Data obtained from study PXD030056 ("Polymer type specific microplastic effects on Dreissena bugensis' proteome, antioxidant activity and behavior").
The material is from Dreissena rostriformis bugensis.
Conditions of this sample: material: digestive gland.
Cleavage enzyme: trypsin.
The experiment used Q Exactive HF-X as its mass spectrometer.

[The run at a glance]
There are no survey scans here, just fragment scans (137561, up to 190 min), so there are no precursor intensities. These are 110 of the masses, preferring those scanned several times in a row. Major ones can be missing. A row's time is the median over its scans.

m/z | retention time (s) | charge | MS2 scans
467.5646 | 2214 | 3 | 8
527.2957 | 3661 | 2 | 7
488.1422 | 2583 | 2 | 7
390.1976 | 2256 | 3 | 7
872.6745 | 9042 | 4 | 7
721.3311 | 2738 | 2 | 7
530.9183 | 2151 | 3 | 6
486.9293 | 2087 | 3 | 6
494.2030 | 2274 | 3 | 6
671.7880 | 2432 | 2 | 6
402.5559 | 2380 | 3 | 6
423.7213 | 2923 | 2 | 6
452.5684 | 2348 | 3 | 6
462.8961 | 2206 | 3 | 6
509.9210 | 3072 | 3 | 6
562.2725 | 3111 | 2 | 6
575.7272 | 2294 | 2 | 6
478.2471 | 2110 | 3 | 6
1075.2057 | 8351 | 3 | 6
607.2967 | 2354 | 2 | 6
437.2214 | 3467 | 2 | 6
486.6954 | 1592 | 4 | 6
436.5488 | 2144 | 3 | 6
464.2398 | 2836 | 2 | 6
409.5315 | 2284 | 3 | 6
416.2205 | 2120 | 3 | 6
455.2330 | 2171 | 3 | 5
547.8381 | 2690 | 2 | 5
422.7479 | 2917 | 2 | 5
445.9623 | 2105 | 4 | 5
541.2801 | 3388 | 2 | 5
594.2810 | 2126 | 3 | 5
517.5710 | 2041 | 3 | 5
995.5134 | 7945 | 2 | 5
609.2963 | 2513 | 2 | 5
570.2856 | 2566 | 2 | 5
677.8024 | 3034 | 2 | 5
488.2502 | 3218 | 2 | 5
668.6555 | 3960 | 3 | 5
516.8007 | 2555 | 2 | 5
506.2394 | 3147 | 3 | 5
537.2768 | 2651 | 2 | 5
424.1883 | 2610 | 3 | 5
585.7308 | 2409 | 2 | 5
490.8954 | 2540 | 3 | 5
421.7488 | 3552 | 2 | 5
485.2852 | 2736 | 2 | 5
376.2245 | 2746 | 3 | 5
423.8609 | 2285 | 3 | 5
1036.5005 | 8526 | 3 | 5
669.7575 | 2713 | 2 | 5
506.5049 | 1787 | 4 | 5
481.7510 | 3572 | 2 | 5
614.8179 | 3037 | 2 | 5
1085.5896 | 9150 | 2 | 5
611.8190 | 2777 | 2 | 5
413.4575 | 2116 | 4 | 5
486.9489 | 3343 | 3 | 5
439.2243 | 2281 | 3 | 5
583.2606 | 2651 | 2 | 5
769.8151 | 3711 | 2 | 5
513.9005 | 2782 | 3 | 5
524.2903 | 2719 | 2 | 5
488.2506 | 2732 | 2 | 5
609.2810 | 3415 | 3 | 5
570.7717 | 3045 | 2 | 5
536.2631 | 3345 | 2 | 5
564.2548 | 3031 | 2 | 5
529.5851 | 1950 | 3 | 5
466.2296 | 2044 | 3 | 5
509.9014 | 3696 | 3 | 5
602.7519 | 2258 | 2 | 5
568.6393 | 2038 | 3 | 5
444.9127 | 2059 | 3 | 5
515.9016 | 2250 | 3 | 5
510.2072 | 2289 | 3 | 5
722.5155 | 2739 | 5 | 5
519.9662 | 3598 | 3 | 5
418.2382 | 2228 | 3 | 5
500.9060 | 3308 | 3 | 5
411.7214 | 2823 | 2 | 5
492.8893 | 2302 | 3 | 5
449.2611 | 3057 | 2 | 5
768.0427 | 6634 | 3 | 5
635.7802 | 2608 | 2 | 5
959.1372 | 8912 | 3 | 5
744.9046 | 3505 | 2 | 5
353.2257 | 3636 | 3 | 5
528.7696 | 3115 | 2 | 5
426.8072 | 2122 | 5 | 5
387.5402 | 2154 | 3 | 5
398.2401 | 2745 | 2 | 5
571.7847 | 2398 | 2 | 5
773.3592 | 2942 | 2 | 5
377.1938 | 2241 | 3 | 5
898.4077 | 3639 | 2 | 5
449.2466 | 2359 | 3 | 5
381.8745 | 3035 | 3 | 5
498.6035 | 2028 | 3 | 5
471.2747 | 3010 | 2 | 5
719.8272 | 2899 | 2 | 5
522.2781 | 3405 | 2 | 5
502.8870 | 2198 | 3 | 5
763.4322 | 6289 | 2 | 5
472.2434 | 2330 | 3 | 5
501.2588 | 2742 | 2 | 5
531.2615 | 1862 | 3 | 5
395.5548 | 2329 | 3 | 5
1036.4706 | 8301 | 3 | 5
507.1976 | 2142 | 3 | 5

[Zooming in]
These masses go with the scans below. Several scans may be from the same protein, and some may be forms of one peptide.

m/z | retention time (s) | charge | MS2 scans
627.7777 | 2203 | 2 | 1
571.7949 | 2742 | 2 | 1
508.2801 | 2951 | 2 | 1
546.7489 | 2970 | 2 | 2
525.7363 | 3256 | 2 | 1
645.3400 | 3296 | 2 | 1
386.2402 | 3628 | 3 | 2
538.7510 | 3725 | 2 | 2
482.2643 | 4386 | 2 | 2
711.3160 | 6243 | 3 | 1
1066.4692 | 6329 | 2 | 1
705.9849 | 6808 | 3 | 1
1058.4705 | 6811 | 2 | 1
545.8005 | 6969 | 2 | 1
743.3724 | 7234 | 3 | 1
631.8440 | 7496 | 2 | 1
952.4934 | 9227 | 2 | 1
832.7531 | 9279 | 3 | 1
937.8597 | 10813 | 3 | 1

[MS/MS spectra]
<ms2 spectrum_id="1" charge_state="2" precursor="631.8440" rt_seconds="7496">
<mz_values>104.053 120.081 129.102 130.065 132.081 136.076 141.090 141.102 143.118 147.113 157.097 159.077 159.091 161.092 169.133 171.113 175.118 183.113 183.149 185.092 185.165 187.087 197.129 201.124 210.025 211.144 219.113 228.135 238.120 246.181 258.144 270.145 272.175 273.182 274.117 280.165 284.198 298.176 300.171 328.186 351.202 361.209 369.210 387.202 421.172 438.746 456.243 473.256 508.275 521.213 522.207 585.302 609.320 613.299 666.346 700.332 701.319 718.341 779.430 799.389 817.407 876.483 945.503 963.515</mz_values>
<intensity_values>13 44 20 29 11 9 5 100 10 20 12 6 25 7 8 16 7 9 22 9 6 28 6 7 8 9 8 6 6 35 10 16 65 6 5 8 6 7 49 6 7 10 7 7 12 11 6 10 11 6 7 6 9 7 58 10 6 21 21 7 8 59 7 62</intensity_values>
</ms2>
What each peak is: 120.081 [imm. F], 129.102 [y1-H2O], 143.118 [int. IG-CO], 147.113 [y1], 157.097 [int. SP-CO], 159.077 [int. GT], 159.091 [imm. W], 171.113 [int. IG], 183.149 [int. PI-CO], 185.092 [int. SP], 211.144 [int. PI], 246.181 [y2], 272.175 [a2], 274.117 [int. WS], 280.165 [int. SPI-H2O], 298.176 [int. SPI], 300.171 [b2], 361.209 [y3], 369.210 [int. PIGT], 387.202 [b3], 421.172 [int. GTFD], 438.746 [y8++], 473.256 [y9-H2O++], 508.275 [y4], 609.320 [y5], 666.346 [y6], 779.430 [y7], 876.483 [y8], 945.503 [y9-H2O], 963.515 [y9]
Proposed peptides:
1. LWSPIGTFDVK: 99%
Source protein: Beta-hexosaminidase (DPMN_038219, A0A9D4MGN2, Dreissena polymorpha)

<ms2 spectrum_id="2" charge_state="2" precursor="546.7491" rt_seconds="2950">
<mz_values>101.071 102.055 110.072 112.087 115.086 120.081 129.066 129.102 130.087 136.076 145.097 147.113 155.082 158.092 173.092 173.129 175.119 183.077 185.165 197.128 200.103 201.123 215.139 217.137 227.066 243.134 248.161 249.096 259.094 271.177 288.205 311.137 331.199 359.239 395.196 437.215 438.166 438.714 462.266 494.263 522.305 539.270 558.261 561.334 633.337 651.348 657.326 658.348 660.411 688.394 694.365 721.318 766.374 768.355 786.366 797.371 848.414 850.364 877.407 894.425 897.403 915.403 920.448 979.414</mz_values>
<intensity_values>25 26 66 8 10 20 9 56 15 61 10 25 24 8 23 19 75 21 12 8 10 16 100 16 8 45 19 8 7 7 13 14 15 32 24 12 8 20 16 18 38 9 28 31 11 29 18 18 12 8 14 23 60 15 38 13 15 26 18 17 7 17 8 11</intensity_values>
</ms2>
What each peak is: 102.055 [imm. E], 129.102 [y1-H2O], 130.087 [y1-NH3], 136.076 [imm. Y], 147.113 [y1], 215.139 [a2], 243.134 [b2], 248.161 [y2], 331.199 [y3-CH4SO], 395.196 [y3], 494.263 [y4-CH4SO], 558.261 [y4], 657.326 [y5-CH4SO], 721.318 [y5], 786.366 [y6-CH4SO], 850.364 [y6], 979.414 [y7]
Proposed peptides:
1. LEEYYM[+15.9949]TK: 99%
Source protein: Beta-hexosaminidase (DPMN_038219, A0A9D4MGN2, Dreissena polymorpha)

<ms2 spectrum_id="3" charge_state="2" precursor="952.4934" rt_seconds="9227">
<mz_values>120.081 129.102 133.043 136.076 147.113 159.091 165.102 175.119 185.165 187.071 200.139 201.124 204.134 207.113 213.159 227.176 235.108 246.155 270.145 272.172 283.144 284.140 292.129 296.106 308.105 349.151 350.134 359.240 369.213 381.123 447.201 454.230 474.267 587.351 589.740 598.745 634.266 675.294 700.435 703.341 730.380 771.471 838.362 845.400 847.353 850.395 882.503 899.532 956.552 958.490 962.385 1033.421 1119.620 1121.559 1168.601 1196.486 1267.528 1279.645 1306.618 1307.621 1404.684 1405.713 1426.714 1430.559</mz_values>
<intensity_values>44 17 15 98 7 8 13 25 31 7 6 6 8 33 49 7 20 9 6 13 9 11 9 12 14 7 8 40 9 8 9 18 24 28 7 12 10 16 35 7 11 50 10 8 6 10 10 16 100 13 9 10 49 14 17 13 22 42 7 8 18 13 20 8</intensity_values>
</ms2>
What each peak is: 129.102 [y1-H2O], 136.076 [imm. Y], 147.113 [y1], 159.091 [imm. W], 185.165 [a2], 204.134 [y2], 213.159 [b2], 447.201 [int. PWY], 454.230 [y4], 730.380 [y6], 845.400 [y7], 958.490 [y8], 1121.559 [y9], 1307.621 [y10], 1404.684 [y11]
Proposed peptides:
1. VLLSSPWYLDYISYGK: 99%
Source protein: Beta-hexosaminidase (DPMN_038219, A0A9D4MGN2, Dreissena polymorpha)
Likely interfering peptide: AYGETAKEC[+57.0215]ADAYFC[+57.0215]YGQALLDLAR, charge 3, m/z 952.77; its peaks: 175.119 [y1], 235.108 [b2], 246.155 [y2], 292.129 [b3], 359.240 [y3], 474.267 [y4], 587.351 [y5], 700.435 [y6], 771.471 [y7], 850.395 [b8], 899.532 [y8], 956.552 [y9], 1119.620 [y10], 1196.486 [b11], 1267.528 [b12], 1279.645 [y11], 1426.714 [y12]

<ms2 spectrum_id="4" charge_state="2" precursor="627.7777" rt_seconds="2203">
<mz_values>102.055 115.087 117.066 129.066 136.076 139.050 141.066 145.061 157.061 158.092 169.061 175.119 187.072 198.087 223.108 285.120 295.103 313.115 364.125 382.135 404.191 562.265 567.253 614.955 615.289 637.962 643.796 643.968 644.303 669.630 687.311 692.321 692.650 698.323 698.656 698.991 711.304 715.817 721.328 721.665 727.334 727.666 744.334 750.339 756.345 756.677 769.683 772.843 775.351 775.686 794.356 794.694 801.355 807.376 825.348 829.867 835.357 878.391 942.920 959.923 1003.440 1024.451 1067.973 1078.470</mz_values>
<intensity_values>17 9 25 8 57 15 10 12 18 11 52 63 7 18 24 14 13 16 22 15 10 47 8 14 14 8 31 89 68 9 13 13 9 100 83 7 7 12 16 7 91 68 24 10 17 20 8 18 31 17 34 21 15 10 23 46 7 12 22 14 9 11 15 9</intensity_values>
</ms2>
What each peak is: nothing assigned
Proposed peptides: unknown

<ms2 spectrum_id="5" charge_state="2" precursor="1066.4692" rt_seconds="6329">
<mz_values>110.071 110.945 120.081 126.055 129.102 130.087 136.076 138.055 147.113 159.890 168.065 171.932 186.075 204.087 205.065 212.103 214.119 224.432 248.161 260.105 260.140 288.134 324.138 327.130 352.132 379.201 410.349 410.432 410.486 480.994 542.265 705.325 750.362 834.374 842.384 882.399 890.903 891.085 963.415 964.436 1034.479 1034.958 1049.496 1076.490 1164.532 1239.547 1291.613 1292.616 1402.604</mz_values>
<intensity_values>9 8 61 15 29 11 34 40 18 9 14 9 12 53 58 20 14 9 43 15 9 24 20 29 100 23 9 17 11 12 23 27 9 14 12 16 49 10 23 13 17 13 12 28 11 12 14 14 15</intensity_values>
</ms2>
What each peak is: 120.081 [imm. F], 129.102 [y1-H2O], 130.087 [y1-NH3], 136.076 [imm. Y], 147.113 [y1], 205.065 [b2], 212.103 [int. PN], 248.161 [y2], 288.134 [b3-CH4SO], 324.138 [a3], 327.130 [int. PND], 352.132 [b3], 379.201 [y3], 542.265 [y4], 705.325 [y5], 834.374 [y6], 842.384 [y13++], 882.399 [y14-NH3++], 890.903 [y14++], 963.415 [y7], 964.436 [y15++], 1034.479 [precursor-CH4SO++], 1076.490 [y8], 1291.613 [y10], 1292.616 [y10 iso1]
Proposed peptides:
1. M[+15.9949]GFPNDYSKLEEYYMTK: 99%
Source protein: Beta-hexosaminidase (DPMN_038219, A0A9D4MGN2, Dreissena polymorpha)

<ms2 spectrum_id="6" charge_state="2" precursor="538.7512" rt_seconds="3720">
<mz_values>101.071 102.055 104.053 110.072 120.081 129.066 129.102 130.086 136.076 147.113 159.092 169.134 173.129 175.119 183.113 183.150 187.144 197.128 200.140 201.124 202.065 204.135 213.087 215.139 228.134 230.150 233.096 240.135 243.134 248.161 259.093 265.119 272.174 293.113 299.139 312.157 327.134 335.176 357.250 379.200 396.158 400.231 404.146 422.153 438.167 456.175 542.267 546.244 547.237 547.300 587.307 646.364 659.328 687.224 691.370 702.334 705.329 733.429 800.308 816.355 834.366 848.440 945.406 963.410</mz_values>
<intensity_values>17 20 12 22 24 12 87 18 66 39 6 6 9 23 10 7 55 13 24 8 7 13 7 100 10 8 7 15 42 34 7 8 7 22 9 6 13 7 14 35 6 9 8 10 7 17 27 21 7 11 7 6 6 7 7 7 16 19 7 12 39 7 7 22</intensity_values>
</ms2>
Relative to scan 2, this peptide measures about 16.00 Da lighter. Recurring here: that scan's b2, y1 and y2. Moved by the same mass: scan 2's y3 to 379.200, y4 to 542.267, y5 to 705.329, y6 to 834.366, y7 to 963.410.
What each peak is: 102.055 [imm. E], 104.053 [imm. M], 129.102 [y1-H2O], 130.086 [y1-NH3], 136.076 [imm. Y], 147.113 [y1], 215.139 [a2], 230.150 [y2-H2O], 233.096 [int. MT], 243.134 [b2], 248.161 [y2], 259.093 [int. EE], 265.119 [int. EY-CO], 293.113 [int. EY], 299.139 [int. YY-CO], 327.134 [int. YY], 379.200 [y3], 396.158 [int. YMT], 404.146 [int. EEY-H2O], 422.153 [int. EEY], 438.167 [int. EYY-H2O], 456.175 [int. EYY], 542.267 [y4], 705.329 [y5], 816.355 [y6-H2O], 834.366 [y6], 945.406 [y7-H2O], 963.410 [y7]
Proposed peptides:
1. LEEYYMTK: 99%
Source protein: Beta-hexosaminidase (DPMN_038219, A0A9D4MGN2, Dreissena polymorpha)

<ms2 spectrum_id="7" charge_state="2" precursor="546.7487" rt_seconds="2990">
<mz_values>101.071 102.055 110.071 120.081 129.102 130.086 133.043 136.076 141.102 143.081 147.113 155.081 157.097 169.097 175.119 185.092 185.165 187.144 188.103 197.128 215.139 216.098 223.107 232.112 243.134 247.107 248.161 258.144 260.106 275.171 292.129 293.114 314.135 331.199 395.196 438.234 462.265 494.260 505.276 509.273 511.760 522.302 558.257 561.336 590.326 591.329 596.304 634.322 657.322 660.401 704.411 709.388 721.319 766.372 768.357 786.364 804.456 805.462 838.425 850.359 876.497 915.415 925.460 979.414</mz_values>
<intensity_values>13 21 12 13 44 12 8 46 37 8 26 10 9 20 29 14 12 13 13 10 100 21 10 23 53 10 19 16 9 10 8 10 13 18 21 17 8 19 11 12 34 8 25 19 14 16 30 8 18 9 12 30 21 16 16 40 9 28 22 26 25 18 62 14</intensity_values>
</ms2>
The same precursor as scan 2. Recurring here: scan 2's b2, y1, y2, y3, y4, y5, y6 and y7.
What each peak is: 102.055 [imm. E], 129.102 [y1-H2O], 130.086 [y1-NH3], 136.076 [imm. Y], 147.113 [y1], 215.139 [a2], 243.134 [b2], 248.161 [y2], 331.199 [y3-CH4SO], 395.196 [y3], 494.260 [y4-CH4SO], 558.257 [y4], 657.322 [y5-CH4SO], 721.319 [y5], 786.364 [y6-CH4SO], 850.359 [y6], 915.415 [y7-CH4SO], 979.414 [y7]
Proposed peptides:
1. LEEYYM[+15.9949]TK: 99%
Source protein: Beta-hexosaminidase (DPMN_038219, A0A9D4MGN2, Dreissena polymorpha)
Likely interfering peptide: APSELSAYQK, charge 2, m/z 547.28; its peaks: 169.097 [b2], 275.171 [y2], 438.234 [y3], 509.273 [y4], 596.304 [y5], 709.388 [y6], 838.425 [y7], 925.460 [y8]

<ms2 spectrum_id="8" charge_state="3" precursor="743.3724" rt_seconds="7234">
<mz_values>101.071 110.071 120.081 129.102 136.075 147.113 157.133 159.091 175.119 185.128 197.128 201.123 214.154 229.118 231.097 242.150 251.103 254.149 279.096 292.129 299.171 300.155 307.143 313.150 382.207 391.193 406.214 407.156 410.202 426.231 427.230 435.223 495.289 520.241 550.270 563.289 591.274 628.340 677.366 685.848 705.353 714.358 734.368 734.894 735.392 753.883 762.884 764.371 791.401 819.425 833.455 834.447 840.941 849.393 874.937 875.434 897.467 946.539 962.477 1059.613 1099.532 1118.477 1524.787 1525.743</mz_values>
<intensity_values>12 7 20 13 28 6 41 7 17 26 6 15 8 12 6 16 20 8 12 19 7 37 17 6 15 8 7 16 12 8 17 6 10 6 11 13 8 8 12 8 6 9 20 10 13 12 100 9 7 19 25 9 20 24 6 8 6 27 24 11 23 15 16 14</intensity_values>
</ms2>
What each peak is: 101.071 [imm. Q], 110.071 [imm. H], 136.075 [imm. Y], 157.133 [a2], 175.119 [y1], 185.128 [b2], 201.123 [int. LS], 214.154 [int. QL-CO], 229.118 [int. LD], 231.097 [int. SE[+14.0157]], 242.150 [int. QL], 251.103 [int. DY-CO], 279.096 [int. DY], 292.129 [int. YQ], 300.155 [b3], 313.150 [int. PGTG], 391.193 [y3], 407.156 [int. DYQ], 426.231 [int. PGTGL], 520.241 [int. LDYQ], 550.270 [y9++], 563.289 [int. PGTGLH], 591.274 [b5], 685.848 [y12++], 705.353 [y13-H2O++], 714.358 [y13++], 734.368 [y6], 753.883 [y14-H2O++], 762.884 [y14++], 819.425 [y15++], 849.393 [y7], 874.937 [y16-NH3++], 875.434 [y16-NH3++ iso1], 962.477 [y8], 1099.532 [y9]
Proposed peptides:
1. ALDYQLPGTGLHLDLSE[+14.0157]SER: 60%
2. ALDYQLPGTGLHLD[+14.0157]LSESER: 10%
The peaks do not settle the modification site.
Source protein: DUF7042 domain-containing protein (DPMN_089898, A0A9D4KYQ6, Dreissena polymorpha), if the peptide is right

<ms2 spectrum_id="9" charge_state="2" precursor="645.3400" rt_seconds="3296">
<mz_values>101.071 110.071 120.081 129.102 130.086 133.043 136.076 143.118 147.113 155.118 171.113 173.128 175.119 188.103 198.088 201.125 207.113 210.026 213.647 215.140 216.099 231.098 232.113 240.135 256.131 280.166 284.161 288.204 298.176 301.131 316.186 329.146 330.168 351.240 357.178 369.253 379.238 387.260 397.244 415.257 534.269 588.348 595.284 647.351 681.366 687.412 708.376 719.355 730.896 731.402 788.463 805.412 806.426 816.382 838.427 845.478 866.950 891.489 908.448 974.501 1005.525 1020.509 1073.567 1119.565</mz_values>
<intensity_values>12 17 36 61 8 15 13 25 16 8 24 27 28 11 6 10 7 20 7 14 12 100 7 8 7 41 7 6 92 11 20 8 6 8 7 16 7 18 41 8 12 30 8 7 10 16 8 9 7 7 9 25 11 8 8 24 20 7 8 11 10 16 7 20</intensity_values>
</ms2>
What each peak is: 101.071 [imm. Q], 143.118 [a2], 171.113 [b2], 175.119 [y1], 534.269 [y5], 647.351 [y6], 805.412 [y8], 1020.509 [y10], 1119.565 [y11]
Proposed peptides:
1. GIVSQGTLGTSNR: 70%
Source protein: non-specific serine/threonine protein kinase (DPMN_085435, A0A9D3YCQ6, Dreissena polymorpha), if the peptide is right

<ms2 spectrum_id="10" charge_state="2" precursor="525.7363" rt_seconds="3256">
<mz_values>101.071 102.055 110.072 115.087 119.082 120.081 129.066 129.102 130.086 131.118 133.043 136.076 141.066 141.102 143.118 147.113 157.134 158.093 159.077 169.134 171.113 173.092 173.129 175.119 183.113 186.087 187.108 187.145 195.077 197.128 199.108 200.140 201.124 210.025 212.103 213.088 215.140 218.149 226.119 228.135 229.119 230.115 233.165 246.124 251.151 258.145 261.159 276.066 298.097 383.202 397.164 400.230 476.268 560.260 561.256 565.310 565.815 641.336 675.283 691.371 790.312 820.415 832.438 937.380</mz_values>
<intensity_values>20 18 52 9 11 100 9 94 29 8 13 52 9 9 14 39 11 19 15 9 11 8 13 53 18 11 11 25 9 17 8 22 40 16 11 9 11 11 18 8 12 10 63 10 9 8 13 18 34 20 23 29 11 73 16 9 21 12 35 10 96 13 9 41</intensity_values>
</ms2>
What each peak is: 101.071 [imm. Q], 120.081 [imm. F], 133.043 [imm. C(cam)], 158.093 [y1-NH3], 175.119 [y1], 233.165 [a2], 261.159 [b2], 383.202 [y3-NH3], 400.230 [y3], 560.260 [y4], 675.283 [y5], 790.312 [y6], 937.380 [y7]
Proposed peptides:
1. LFDDC[+57.0215]PQR: 99%
Source protein: DUF7042 domain-containing protein (DPMN_089898, A0A9D4KYQ6, Dreissena polymorpha)

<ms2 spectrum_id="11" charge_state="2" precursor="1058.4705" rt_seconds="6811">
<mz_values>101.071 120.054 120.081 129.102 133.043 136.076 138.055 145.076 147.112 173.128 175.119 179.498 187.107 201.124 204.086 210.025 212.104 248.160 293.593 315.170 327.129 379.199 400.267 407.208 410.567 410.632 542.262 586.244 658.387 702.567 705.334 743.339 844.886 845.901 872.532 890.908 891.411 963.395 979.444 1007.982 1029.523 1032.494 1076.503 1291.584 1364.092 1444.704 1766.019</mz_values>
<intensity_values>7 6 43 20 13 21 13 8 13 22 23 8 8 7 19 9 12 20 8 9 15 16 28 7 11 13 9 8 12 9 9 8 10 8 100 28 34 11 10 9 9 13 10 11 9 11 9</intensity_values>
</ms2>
Against scan 5, this peptide measures about 16.00 Da lighter. Shared peaks include scan 5's y1, y2, y3, y4, y5, y7, y8 and y14++.
What each peak is: 120.081 [imm. F], 129.102 [y1-H2O], 136.076 [imm. Y], 147.112 [y1], 248.160 [y2], 327.129 [int. PND], 379.199 [y3], 542.262 [y4], 705.334 [y5], 890.908 [y14++], 891.411 [y14++ iso1], 963.395 [y7], 1076.503 [y8]
Proposed peptides:
1. MGFPNDYSKLEEYYMTK: 99%
Source protein: Beta-hexosaminidase (DPMN_038219, A0A9D4MGN2, Dreissena polymorpha)

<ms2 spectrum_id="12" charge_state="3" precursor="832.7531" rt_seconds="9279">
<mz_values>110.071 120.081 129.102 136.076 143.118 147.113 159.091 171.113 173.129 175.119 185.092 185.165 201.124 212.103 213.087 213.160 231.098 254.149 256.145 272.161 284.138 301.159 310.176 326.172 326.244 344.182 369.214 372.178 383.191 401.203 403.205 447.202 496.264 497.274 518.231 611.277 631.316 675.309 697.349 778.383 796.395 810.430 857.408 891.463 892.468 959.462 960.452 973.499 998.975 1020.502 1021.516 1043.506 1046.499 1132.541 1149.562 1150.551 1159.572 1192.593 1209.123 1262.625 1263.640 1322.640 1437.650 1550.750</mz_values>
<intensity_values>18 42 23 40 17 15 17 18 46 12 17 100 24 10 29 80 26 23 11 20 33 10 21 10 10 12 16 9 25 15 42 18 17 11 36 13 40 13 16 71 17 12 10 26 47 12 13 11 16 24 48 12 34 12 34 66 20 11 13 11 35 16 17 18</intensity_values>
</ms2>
Against scan 3, the neutral mass is about 592.27 Da heavier. Shared peaks include scan 3's b2 and y1. Moved by the same mass: scan 3's y2 to 796.395 (y6 here), y4 to 1046.499 (y8 here), y6 to 1322.640 (y10 here), y7 to 1437.650 (y11 here), y8 to 1550.750 (y12 here).
What each peak is: 129.102 [y1-H2O], 136.076 [imm. Y], 147.113 [y1], 159.091 [imm. W], 185.165 [a2], 213.160 [b2], 310.176 [y2], 326.244 [b3], 447.202 [int. PWY], 611.277 [y4], 675.309 [int. PWYLD], 778.383 [y6-H2O], 796.395 [y6], 857.408 [y13++], 959.462 [y7], 998.975 [y15++], 1046.499 [y8], 1159.572 [y9], 1322.640 [y10], 1437.650 [y11], 1550.750 [y12]
Proposed peptides:
1. VLLSSPWYLDYISYGKDWYK: 99%
Source protein: Beta-hexosaminidase (DPMN_038219, A0A9D4MGN2, Dreissena polymorpha)

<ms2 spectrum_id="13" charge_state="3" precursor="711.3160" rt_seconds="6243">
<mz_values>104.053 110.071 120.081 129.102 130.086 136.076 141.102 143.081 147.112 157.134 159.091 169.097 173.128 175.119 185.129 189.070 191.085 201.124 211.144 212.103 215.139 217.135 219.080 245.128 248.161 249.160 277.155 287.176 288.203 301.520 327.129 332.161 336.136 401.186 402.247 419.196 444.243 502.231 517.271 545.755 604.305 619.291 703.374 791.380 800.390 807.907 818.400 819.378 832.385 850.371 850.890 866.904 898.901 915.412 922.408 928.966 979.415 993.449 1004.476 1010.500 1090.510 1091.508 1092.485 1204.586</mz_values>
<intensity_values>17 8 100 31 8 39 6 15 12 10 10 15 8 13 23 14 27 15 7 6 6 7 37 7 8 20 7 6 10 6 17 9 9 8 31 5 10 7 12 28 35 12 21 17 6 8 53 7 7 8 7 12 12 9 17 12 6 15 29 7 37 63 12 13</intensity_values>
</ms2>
Relative to scan 11, this peptide measures about 16.00 Da heavier. Recurring here: that scan's y1 and y2. Shifted by that mass, divided by the ion's charge: scan 11's y7 to 979.415, y8 to 1092.485, y14++ to 898.901.
What each peak is: 104.053 [imm. M], 120.081 [imm. F], 129.102 [y1-H2O], 130.086 [y1-NH3], 136.076 [imm. Y], 147.112 [y1], 189.070 [b2], 248.161 [y2], 327.129 [int. PND], 336.136 [b3], 850.371 [y6], 866.904 [y14-CH4SO++], 898.901 [y14++], 915.412 [y7-CH4SO], 979.415 [y7], 1092.485 [y8]
Proposed peptides:
1. MGFPNDYSKLEEYYM[+15.9949]TK: 90%
Source protein: Beta-hexosaminidase (DPMN_038219, A0A9D4MGN2, Dreissena polymorpha)

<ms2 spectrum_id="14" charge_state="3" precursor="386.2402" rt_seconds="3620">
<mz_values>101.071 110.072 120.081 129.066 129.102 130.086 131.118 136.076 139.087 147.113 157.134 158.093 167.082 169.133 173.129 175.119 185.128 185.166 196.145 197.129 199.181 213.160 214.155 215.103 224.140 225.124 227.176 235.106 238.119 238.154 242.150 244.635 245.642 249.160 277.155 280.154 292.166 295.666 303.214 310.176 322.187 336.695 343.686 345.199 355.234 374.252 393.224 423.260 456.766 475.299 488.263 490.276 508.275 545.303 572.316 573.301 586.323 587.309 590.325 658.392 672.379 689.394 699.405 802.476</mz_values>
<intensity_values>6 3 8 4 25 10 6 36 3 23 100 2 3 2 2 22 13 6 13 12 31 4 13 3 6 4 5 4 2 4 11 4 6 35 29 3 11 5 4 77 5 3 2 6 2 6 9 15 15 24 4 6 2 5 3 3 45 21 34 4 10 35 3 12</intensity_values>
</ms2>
What each peak is: nothing assigned
Proposed peptides: no confident match

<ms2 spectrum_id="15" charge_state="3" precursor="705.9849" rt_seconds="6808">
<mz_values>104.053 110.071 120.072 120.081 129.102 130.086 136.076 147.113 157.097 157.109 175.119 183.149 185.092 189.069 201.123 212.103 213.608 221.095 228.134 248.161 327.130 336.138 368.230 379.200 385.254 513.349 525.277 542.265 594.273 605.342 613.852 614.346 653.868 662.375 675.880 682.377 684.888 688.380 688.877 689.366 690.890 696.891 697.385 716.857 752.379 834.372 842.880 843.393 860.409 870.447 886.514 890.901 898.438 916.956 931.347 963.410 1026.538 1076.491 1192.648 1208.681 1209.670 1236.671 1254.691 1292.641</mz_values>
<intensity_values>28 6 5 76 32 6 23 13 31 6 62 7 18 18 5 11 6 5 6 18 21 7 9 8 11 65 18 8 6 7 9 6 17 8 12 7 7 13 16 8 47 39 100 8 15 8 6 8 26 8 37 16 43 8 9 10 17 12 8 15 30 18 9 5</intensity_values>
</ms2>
The same neutral mass as scan 11, at another charge and at about the same time. Recurring here: scan 11's y1, y2, y3, y4, y7, y8 and y14++.
What each peak is: 104.053 [imm. M], 120.081 [imm. F], 129.102 [y1-H2O], 130.086 [y1-NH3], 136.076 [imm. Y], 147.113 [y1], 189.069 [b2], 248.161 [y2], 327.130 [int. PND], 336.138 [b3], 379.200 [y3], 542.265 [y4], 594.273 [y14+++], 834.372 [y6], 890.901 [y14++], 963.410 [y7], 1076.491 [y8]
Proposed peptides:
1. MGFPNDYSKLEEYYMTK: 99%
Source protein: Beta-hexosaminidase (DPMN_038219, A0A9D4MGN2, Dreissena polymorpha)

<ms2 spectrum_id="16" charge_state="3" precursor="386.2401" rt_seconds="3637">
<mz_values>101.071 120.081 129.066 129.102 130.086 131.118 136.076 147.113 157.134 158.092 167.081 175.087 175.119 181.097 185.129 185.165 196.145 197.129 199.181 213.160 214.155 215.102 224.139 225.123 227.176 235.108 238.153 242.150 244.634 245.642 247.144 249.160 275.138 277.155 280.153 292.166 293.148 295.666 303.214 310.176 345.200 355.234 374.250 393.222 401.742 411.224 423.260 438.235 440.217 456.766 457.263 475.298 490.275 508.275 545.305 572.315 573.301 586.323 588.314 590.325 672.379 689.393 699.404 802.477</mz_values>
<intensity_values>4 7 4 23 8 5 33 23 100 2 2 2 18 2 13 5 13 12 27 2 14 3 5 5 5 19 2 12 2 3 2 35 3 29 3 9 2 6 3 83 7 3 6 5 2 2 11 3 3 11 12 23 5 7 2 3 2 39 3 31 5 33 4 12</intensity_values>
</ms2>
What each peak is: nothing assigned
Proposed peptides: no confident match

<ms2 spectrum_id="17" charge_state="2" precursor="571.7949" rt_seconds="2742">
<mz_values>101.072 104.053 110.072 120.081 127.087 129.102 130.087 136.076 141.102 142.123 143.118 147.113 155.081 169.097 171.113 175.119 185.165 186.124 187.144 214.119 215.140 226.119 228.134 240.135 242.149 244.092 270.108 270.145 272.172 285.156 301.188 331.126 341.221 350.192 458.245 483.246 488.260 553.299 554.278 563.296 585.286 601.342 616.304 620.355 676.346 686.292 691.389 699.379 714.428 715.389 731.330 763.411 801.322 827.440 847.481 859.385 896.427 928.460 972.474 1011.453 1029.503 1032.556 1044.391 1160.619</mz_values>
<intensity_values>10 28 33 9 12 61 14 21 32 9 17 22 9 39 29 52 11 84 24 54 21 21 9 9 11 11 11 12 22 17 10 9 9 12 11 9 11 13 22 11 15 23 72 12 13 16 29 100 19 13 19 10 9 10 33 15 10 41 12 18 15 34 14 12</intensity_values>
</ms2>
What each peak is: 101.072 [imm. Q], 175.119 [y1], 187.144 [a2], 215.140 [b2], 350.192 [y6++], 699.379 [y6], 928.460 [y9], 1029.503 [y10]
Proposed peptides:
1. ITGGDPGLEQR: 90%
Source protein: non-specific serine/threonine protein kinase (DPMN_085435, A0A9D3YCQ6, Dreissena polymorpha)

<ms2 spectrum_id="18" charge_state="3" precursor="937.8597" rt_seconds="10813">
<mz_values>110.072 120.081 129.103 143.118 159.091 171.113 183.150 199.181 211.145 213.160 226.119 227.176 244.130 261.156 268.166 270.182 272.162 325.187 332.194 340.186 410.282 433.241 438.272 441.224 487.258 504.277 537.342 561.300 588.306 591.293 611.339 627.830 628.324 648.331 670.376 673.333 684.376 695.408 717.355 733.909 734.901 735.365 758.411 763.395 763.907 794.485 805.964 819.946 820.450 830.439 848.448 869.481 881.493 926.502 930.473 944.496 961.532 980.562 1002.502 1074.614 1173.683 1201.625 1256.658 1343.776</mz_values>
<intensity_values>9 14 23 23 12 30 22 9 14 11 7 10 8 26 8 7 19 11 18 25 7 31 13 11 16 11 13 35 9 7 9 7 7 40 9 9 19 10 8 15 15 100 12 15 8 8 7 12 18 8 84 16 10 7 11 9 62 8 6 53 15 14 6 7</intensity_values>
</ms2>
What each peak is: 120.081 [imm. F], 129.103 [y1-H2O], 143.118 [a2], 159.091 [imm. W], 171.113 [b2], 183.150 [int. PI-CO], 199.181 [int. IL-CO], 211.145 [int. PI], 213.160 [int. LV], 227.176 [int. IL], 244.130 [y2-NH3], 261.156 [y2], 268.166 [int. PGL], 270.182 [int. GLV], 272.162 [b3], 325.187 [int. PGLG], 332.194 [y3], 340.186 [int. PIE], 433.241 [y4], 438.272 [int. PGLGL], 487.258 [int. PIEF], 504.277 [y5], 537.342 [int. PGLGLV], 561.300 [y6], 591.293 [int. EFWK], 611.339 [b6], 648.331 [y7], 673.333 [int. PIEFW], 717.355 [y8-H2O], 734.901 [b13++], 735.365 [y8], 758.411 [b7], 819.946 [b15++], 820.450 [b15++ iso1], 830.439 [y9-H2O], 848.448 [y9], 869.481 [b16++], 944.496 [b8], 961.532 [y10], 1074.614 [y11], 1173.683 [y12], 1201.625 [b10]
Proposed peptides:
1. GITPIEFWKEPGLGLVILLSSGATANK: 99%
Source protein: Cytochrome c oxidase subunit 3 (COX3, A0A1P8NLY0, Dreissena polymorpha)

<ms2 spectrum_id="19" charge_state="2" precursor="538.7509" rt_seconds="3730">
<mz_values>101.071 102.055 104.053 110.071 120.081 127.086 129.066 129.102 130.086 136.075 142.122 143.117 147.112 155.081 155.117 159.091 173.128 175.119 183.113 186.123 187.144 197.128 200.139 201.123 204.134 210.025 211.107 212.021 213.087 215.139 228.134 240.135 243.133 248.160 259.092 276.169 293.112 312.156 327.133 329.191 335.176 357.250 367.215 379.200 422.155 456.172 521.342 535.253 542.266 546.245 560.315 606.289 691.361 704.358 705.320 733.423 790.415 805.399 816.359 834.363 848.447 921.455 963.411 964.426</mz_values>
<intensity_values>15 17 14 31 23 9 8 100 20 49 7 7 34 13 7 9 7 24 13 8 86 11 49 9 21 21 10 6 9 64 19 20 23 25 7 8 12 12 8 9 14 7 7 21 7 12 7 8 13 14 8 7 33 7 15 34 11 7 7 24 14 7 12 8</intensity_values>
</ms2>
Same precursor as scan 6 and at about the same time. Shared peaks include that scan's b2, y1, y2, y3, y4, y5, y6 and y7.
What each peak is: 102.055 [imm. E], 104.053 [imm. M], 129.102 [y1-H2O], 130.086 [y1-NH3], 136.075 [imm. Y], 147.112 [y1], 215.139 [a2], 243.133 [b2], 248.160 [y2], 379.200 [y3], 422.155 [int. EEY], 456.172 [int. EYY], 542.266 [y4], 705.320 [y5], 816.359 [y6-H2O], 834.363 [y6], 963.411 [y7]
Proposed peptides:
1. LEEYYMTK: 99%
Source protein: Beta-hexosaminidase (DPMN_038219, A0A9D4MGN2, Dreissena polymorpha)

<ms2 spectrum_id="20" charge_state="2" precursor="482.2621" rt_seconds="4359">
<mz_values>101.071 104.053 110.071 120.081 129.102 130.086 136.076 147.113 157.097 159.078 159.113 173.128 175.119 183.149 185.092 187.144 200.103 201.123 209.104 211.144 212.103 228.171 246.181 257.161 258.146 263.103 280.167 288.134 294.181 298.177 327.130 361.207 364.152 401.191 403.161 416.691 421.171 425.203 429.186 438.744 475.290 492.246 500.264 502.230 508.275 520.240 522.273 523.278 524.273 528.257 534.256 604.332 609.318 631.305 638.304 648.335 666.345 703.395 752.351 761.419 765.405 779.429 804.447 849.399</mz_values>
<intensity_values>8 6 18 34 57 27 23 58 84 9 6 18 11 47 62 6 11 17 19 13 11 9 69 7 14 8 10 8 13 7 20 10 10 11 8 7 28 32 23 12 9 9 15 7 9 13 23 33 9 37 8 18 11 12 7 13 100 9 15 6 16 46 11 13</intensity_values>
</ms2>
Relative to scan 1, this peptide measures about 299.16 Da lighter. Recurring here: that scan's y1, y2, y3, y4, y5, y6, y7 and y8++.
What each peak is: 120.081 [imm. F], 129.102 [y1-H2O], 130.086 [y1-NH3], 147.113 [y1], 157.097 [a2], 159.078 [int. GT], 183.149 [int. PI-CO], 185.092 [b2], 211.144 [int. PI], 228.171 [y2-H2O], 246.181 [y2], 263.103 [int. FD], 280.167 [b3-H2O], 298.177 [b3], 361.207 [y3], 364.152 [int. TFD], 421.171 [int. GTFD], 438.744 [y8++], 508.275 [y4], 609.318 [y5], 631.305 [int. PIGTFD], 648.335 [y6-H2O], 666.345 [y6], 761.419 [y7-H2O], 779.429 [y7]
Proposed peptides:
1. SPIGTFDVK: 99%
Source protein: Beta-hexosaminidase (DPMN_038219, A0A9D4MGN2, Dreissena polymorpha)

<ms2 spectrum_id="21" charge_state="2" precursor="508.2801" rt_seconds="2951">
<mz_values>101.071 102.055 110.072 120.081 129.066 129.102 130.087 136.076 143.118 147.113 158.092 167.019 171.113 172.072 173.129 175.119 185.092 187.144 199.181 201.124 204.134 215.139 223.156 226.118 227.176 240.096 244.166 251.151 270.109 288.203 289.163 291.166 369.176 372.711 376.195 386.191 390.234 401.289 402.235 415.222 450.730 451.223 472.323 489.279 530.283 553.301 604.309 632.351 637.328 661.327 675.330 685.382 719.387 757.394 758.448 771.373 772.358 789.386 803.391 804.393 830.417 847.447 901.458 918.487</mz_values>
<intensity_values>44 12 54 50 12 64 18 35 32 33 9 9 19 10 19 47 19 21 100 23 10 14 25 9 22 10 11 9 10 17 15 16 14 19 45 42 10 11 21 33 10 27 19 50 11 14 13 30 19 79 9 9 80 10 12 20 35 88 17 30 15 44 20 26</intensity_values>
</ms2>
What each peak is: 101.071 [imm. Q], 158.092 [y1-NH3], 175.119 [y1], 199.181 [a2], 227.176 [b2], 289.163 [y3], 376.195 [y4], 386.191 [y8-H2O++], 489.279 [y5], 604.309 [y6], 661.327 [y7], 771.373 [y8-H2O], 772.358 [y8-NH3], 789.386 [y8]
Proposed peptides:
1. LIQGDISGGR: 99%
Source protein: Sulfatase N-terminal domain-containing protein (DPMN_031888, A0A9D4M5H1, Dreissena polymorpha)
Likely interfering peptide: VAQSC[+57.0215]AILR, charge 2, m/z 509.28; its peaks: 171.113 [b2], 288.203 [y2], 401.289 [y3], 472.323 [y4], 719.387 [y6], 847.447 [y7], 918.487 [y8]

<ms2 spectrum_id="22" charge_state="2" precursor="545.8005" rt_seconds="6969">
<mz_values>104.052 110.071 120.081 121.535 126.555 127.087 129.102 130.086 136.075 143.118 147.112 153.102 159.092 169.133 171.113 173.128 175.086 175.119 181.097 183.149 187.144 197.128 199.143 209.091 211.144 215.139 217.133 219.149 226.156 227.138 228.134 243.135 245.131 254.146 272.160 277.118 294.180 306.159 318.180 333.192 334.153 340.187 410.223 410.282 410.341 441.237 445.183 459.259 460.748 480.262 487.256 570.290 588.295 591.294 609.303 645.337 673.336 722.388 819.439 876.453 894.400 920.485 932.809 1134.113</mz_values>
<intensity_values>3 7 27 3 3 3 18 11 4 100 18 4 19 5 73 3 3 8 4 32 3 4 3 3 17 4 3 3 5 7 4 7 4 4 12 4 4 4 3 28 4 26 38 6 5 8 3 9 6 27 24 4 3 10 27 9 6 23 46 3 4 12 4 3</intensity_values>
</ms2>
What each peak is: 120.081 [imm. F], 129.102 [y1-H2O], 130.086 [y1-NH3], 143.118 [a2], 147.112 [y1], 153.102 [b2-H2O], 159.092 [imm. W], 171.113 [b2], 183.149 [int. PI-CO], 187.144 [int. IT-CO], 197.128 [int. IT-H2O], 211.144 [int. PI], 215.139 [int. IT], 243.135 [int. IE], 272.160 [b3], 277.118 [int. EF], 306.159 [int. FW-CO], 333.192 [y2], 334.153 [int. FW], 340.187 [int. PIE], 410.223 [y6++], 441.237 [int. TPIE], 460.748 [y7++], 480.262 [y3], 487.256 [int. PIEF], 591.294 [y4-H2O], 609.303 [y4], 673.336 [int. PIEFW], 722.388 [y5], 819.439 [y6], 920.485 [y7]
Proposed peptides:
1. GITPIEFWK: 99%
Source protein: Cytochrome c oxidase subunit 3 (COX3, A0A1P8NLY0, Dreissena polymorpha)

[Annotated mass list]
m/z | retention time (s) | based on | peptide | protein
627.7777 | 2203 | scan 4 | unknown | -
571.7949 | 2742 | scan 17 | ITGGDPGLEQR | non-specific serine/threonine protein kinase (A0A9D3YCQ6)
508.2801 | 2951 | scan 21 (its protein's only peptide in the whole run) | LIQGDISGGR | Sulfatase N-terminal domain-containing protein (A0A9D4M5H1) (rests on one peptide)
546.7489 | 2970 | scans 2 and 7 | LEEYYM[+15.9949]TK | Beta-hexosaminidase (A0A9D4MGN2)
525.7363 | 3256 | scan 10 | LFDDC[+57.0215]PQR | DUF7042 domain-containing protein (A0A9D4KYQ6)
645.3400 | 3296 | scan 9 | GIVSQGTLGTSNR (uncertain) | non-specific serine/threonine protein kinase (A0A9D3YCQ6), if the peptide is right
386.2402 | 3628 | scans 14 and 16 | unknown | -
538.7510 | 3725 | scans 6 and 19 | LEEYYMTK | Beta-hexosaminidase (A0A9D4MGN2)
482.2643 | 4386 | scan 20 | SPIGTFDVK | Beta-hexosaminidase (A0A9D4MGN2)
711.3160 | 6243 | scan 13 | MGFPNDYSKLEEYYM[+15.9949]TK | Beta-hexosaminidase (A0A9D4MGN2)
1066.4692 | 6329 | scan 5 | M[+15.9949]GFPNDYSKLEEYYMTK | Beta-hexosaminidase (A0A9D4MGN2)
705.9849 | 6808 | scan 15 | MGFPNDYSKLEEYYMTK | Beta-hexosaminidase (A0A9D4MGN2)
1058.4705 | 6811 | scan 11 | MGFPNDYSKLEEYYMTK | Beta-hexosaminidase (A0A9D4MGN2)
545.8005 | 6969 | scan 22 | GITPIEFWK | COX3
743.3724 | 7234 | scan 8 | ALDYQLPGTGLHLDLSE[+14.0157]SER (uncertain) | DUF7042 domain-containing protein (A0A9D4KYQ6), if the peptide is right
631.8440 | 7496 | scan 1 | LWSPIGTFDVK | Beta-hexosaminidase (A0A9D4MGN2)
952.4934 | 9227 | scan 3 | VLLSSPWYLDYISYGK | Beta-hexosaminidase (A0A9D4MGN2)
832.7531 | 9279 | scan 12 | VLLSSPWYLDYISYGKDWYK | Beta-hexosaminidase (A0A9D4MGN2)
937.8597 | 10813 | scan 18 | GITPIEFWKEPGLGLVILLSSGATANK | COX3

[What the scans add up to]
- Scans 1, 2, 3, 5, 6, 7, 11, 12, 13, 15, 19 and 20: 6 peptides of Beta-hexosaminidase (DPMN_038219, A0A9D4MGN2, Dreissena polymorpha). These scans cover residues 375-391, 443-462 and 513-523 of its 559 residues.
- Scans 18 and 22: 2 peptides of Cytochrome c oxidase subunit 3 (COX3, A0A1P8NLY0, Dreissena polymorpha). These scans cover residues 117-143 of its 271 residues.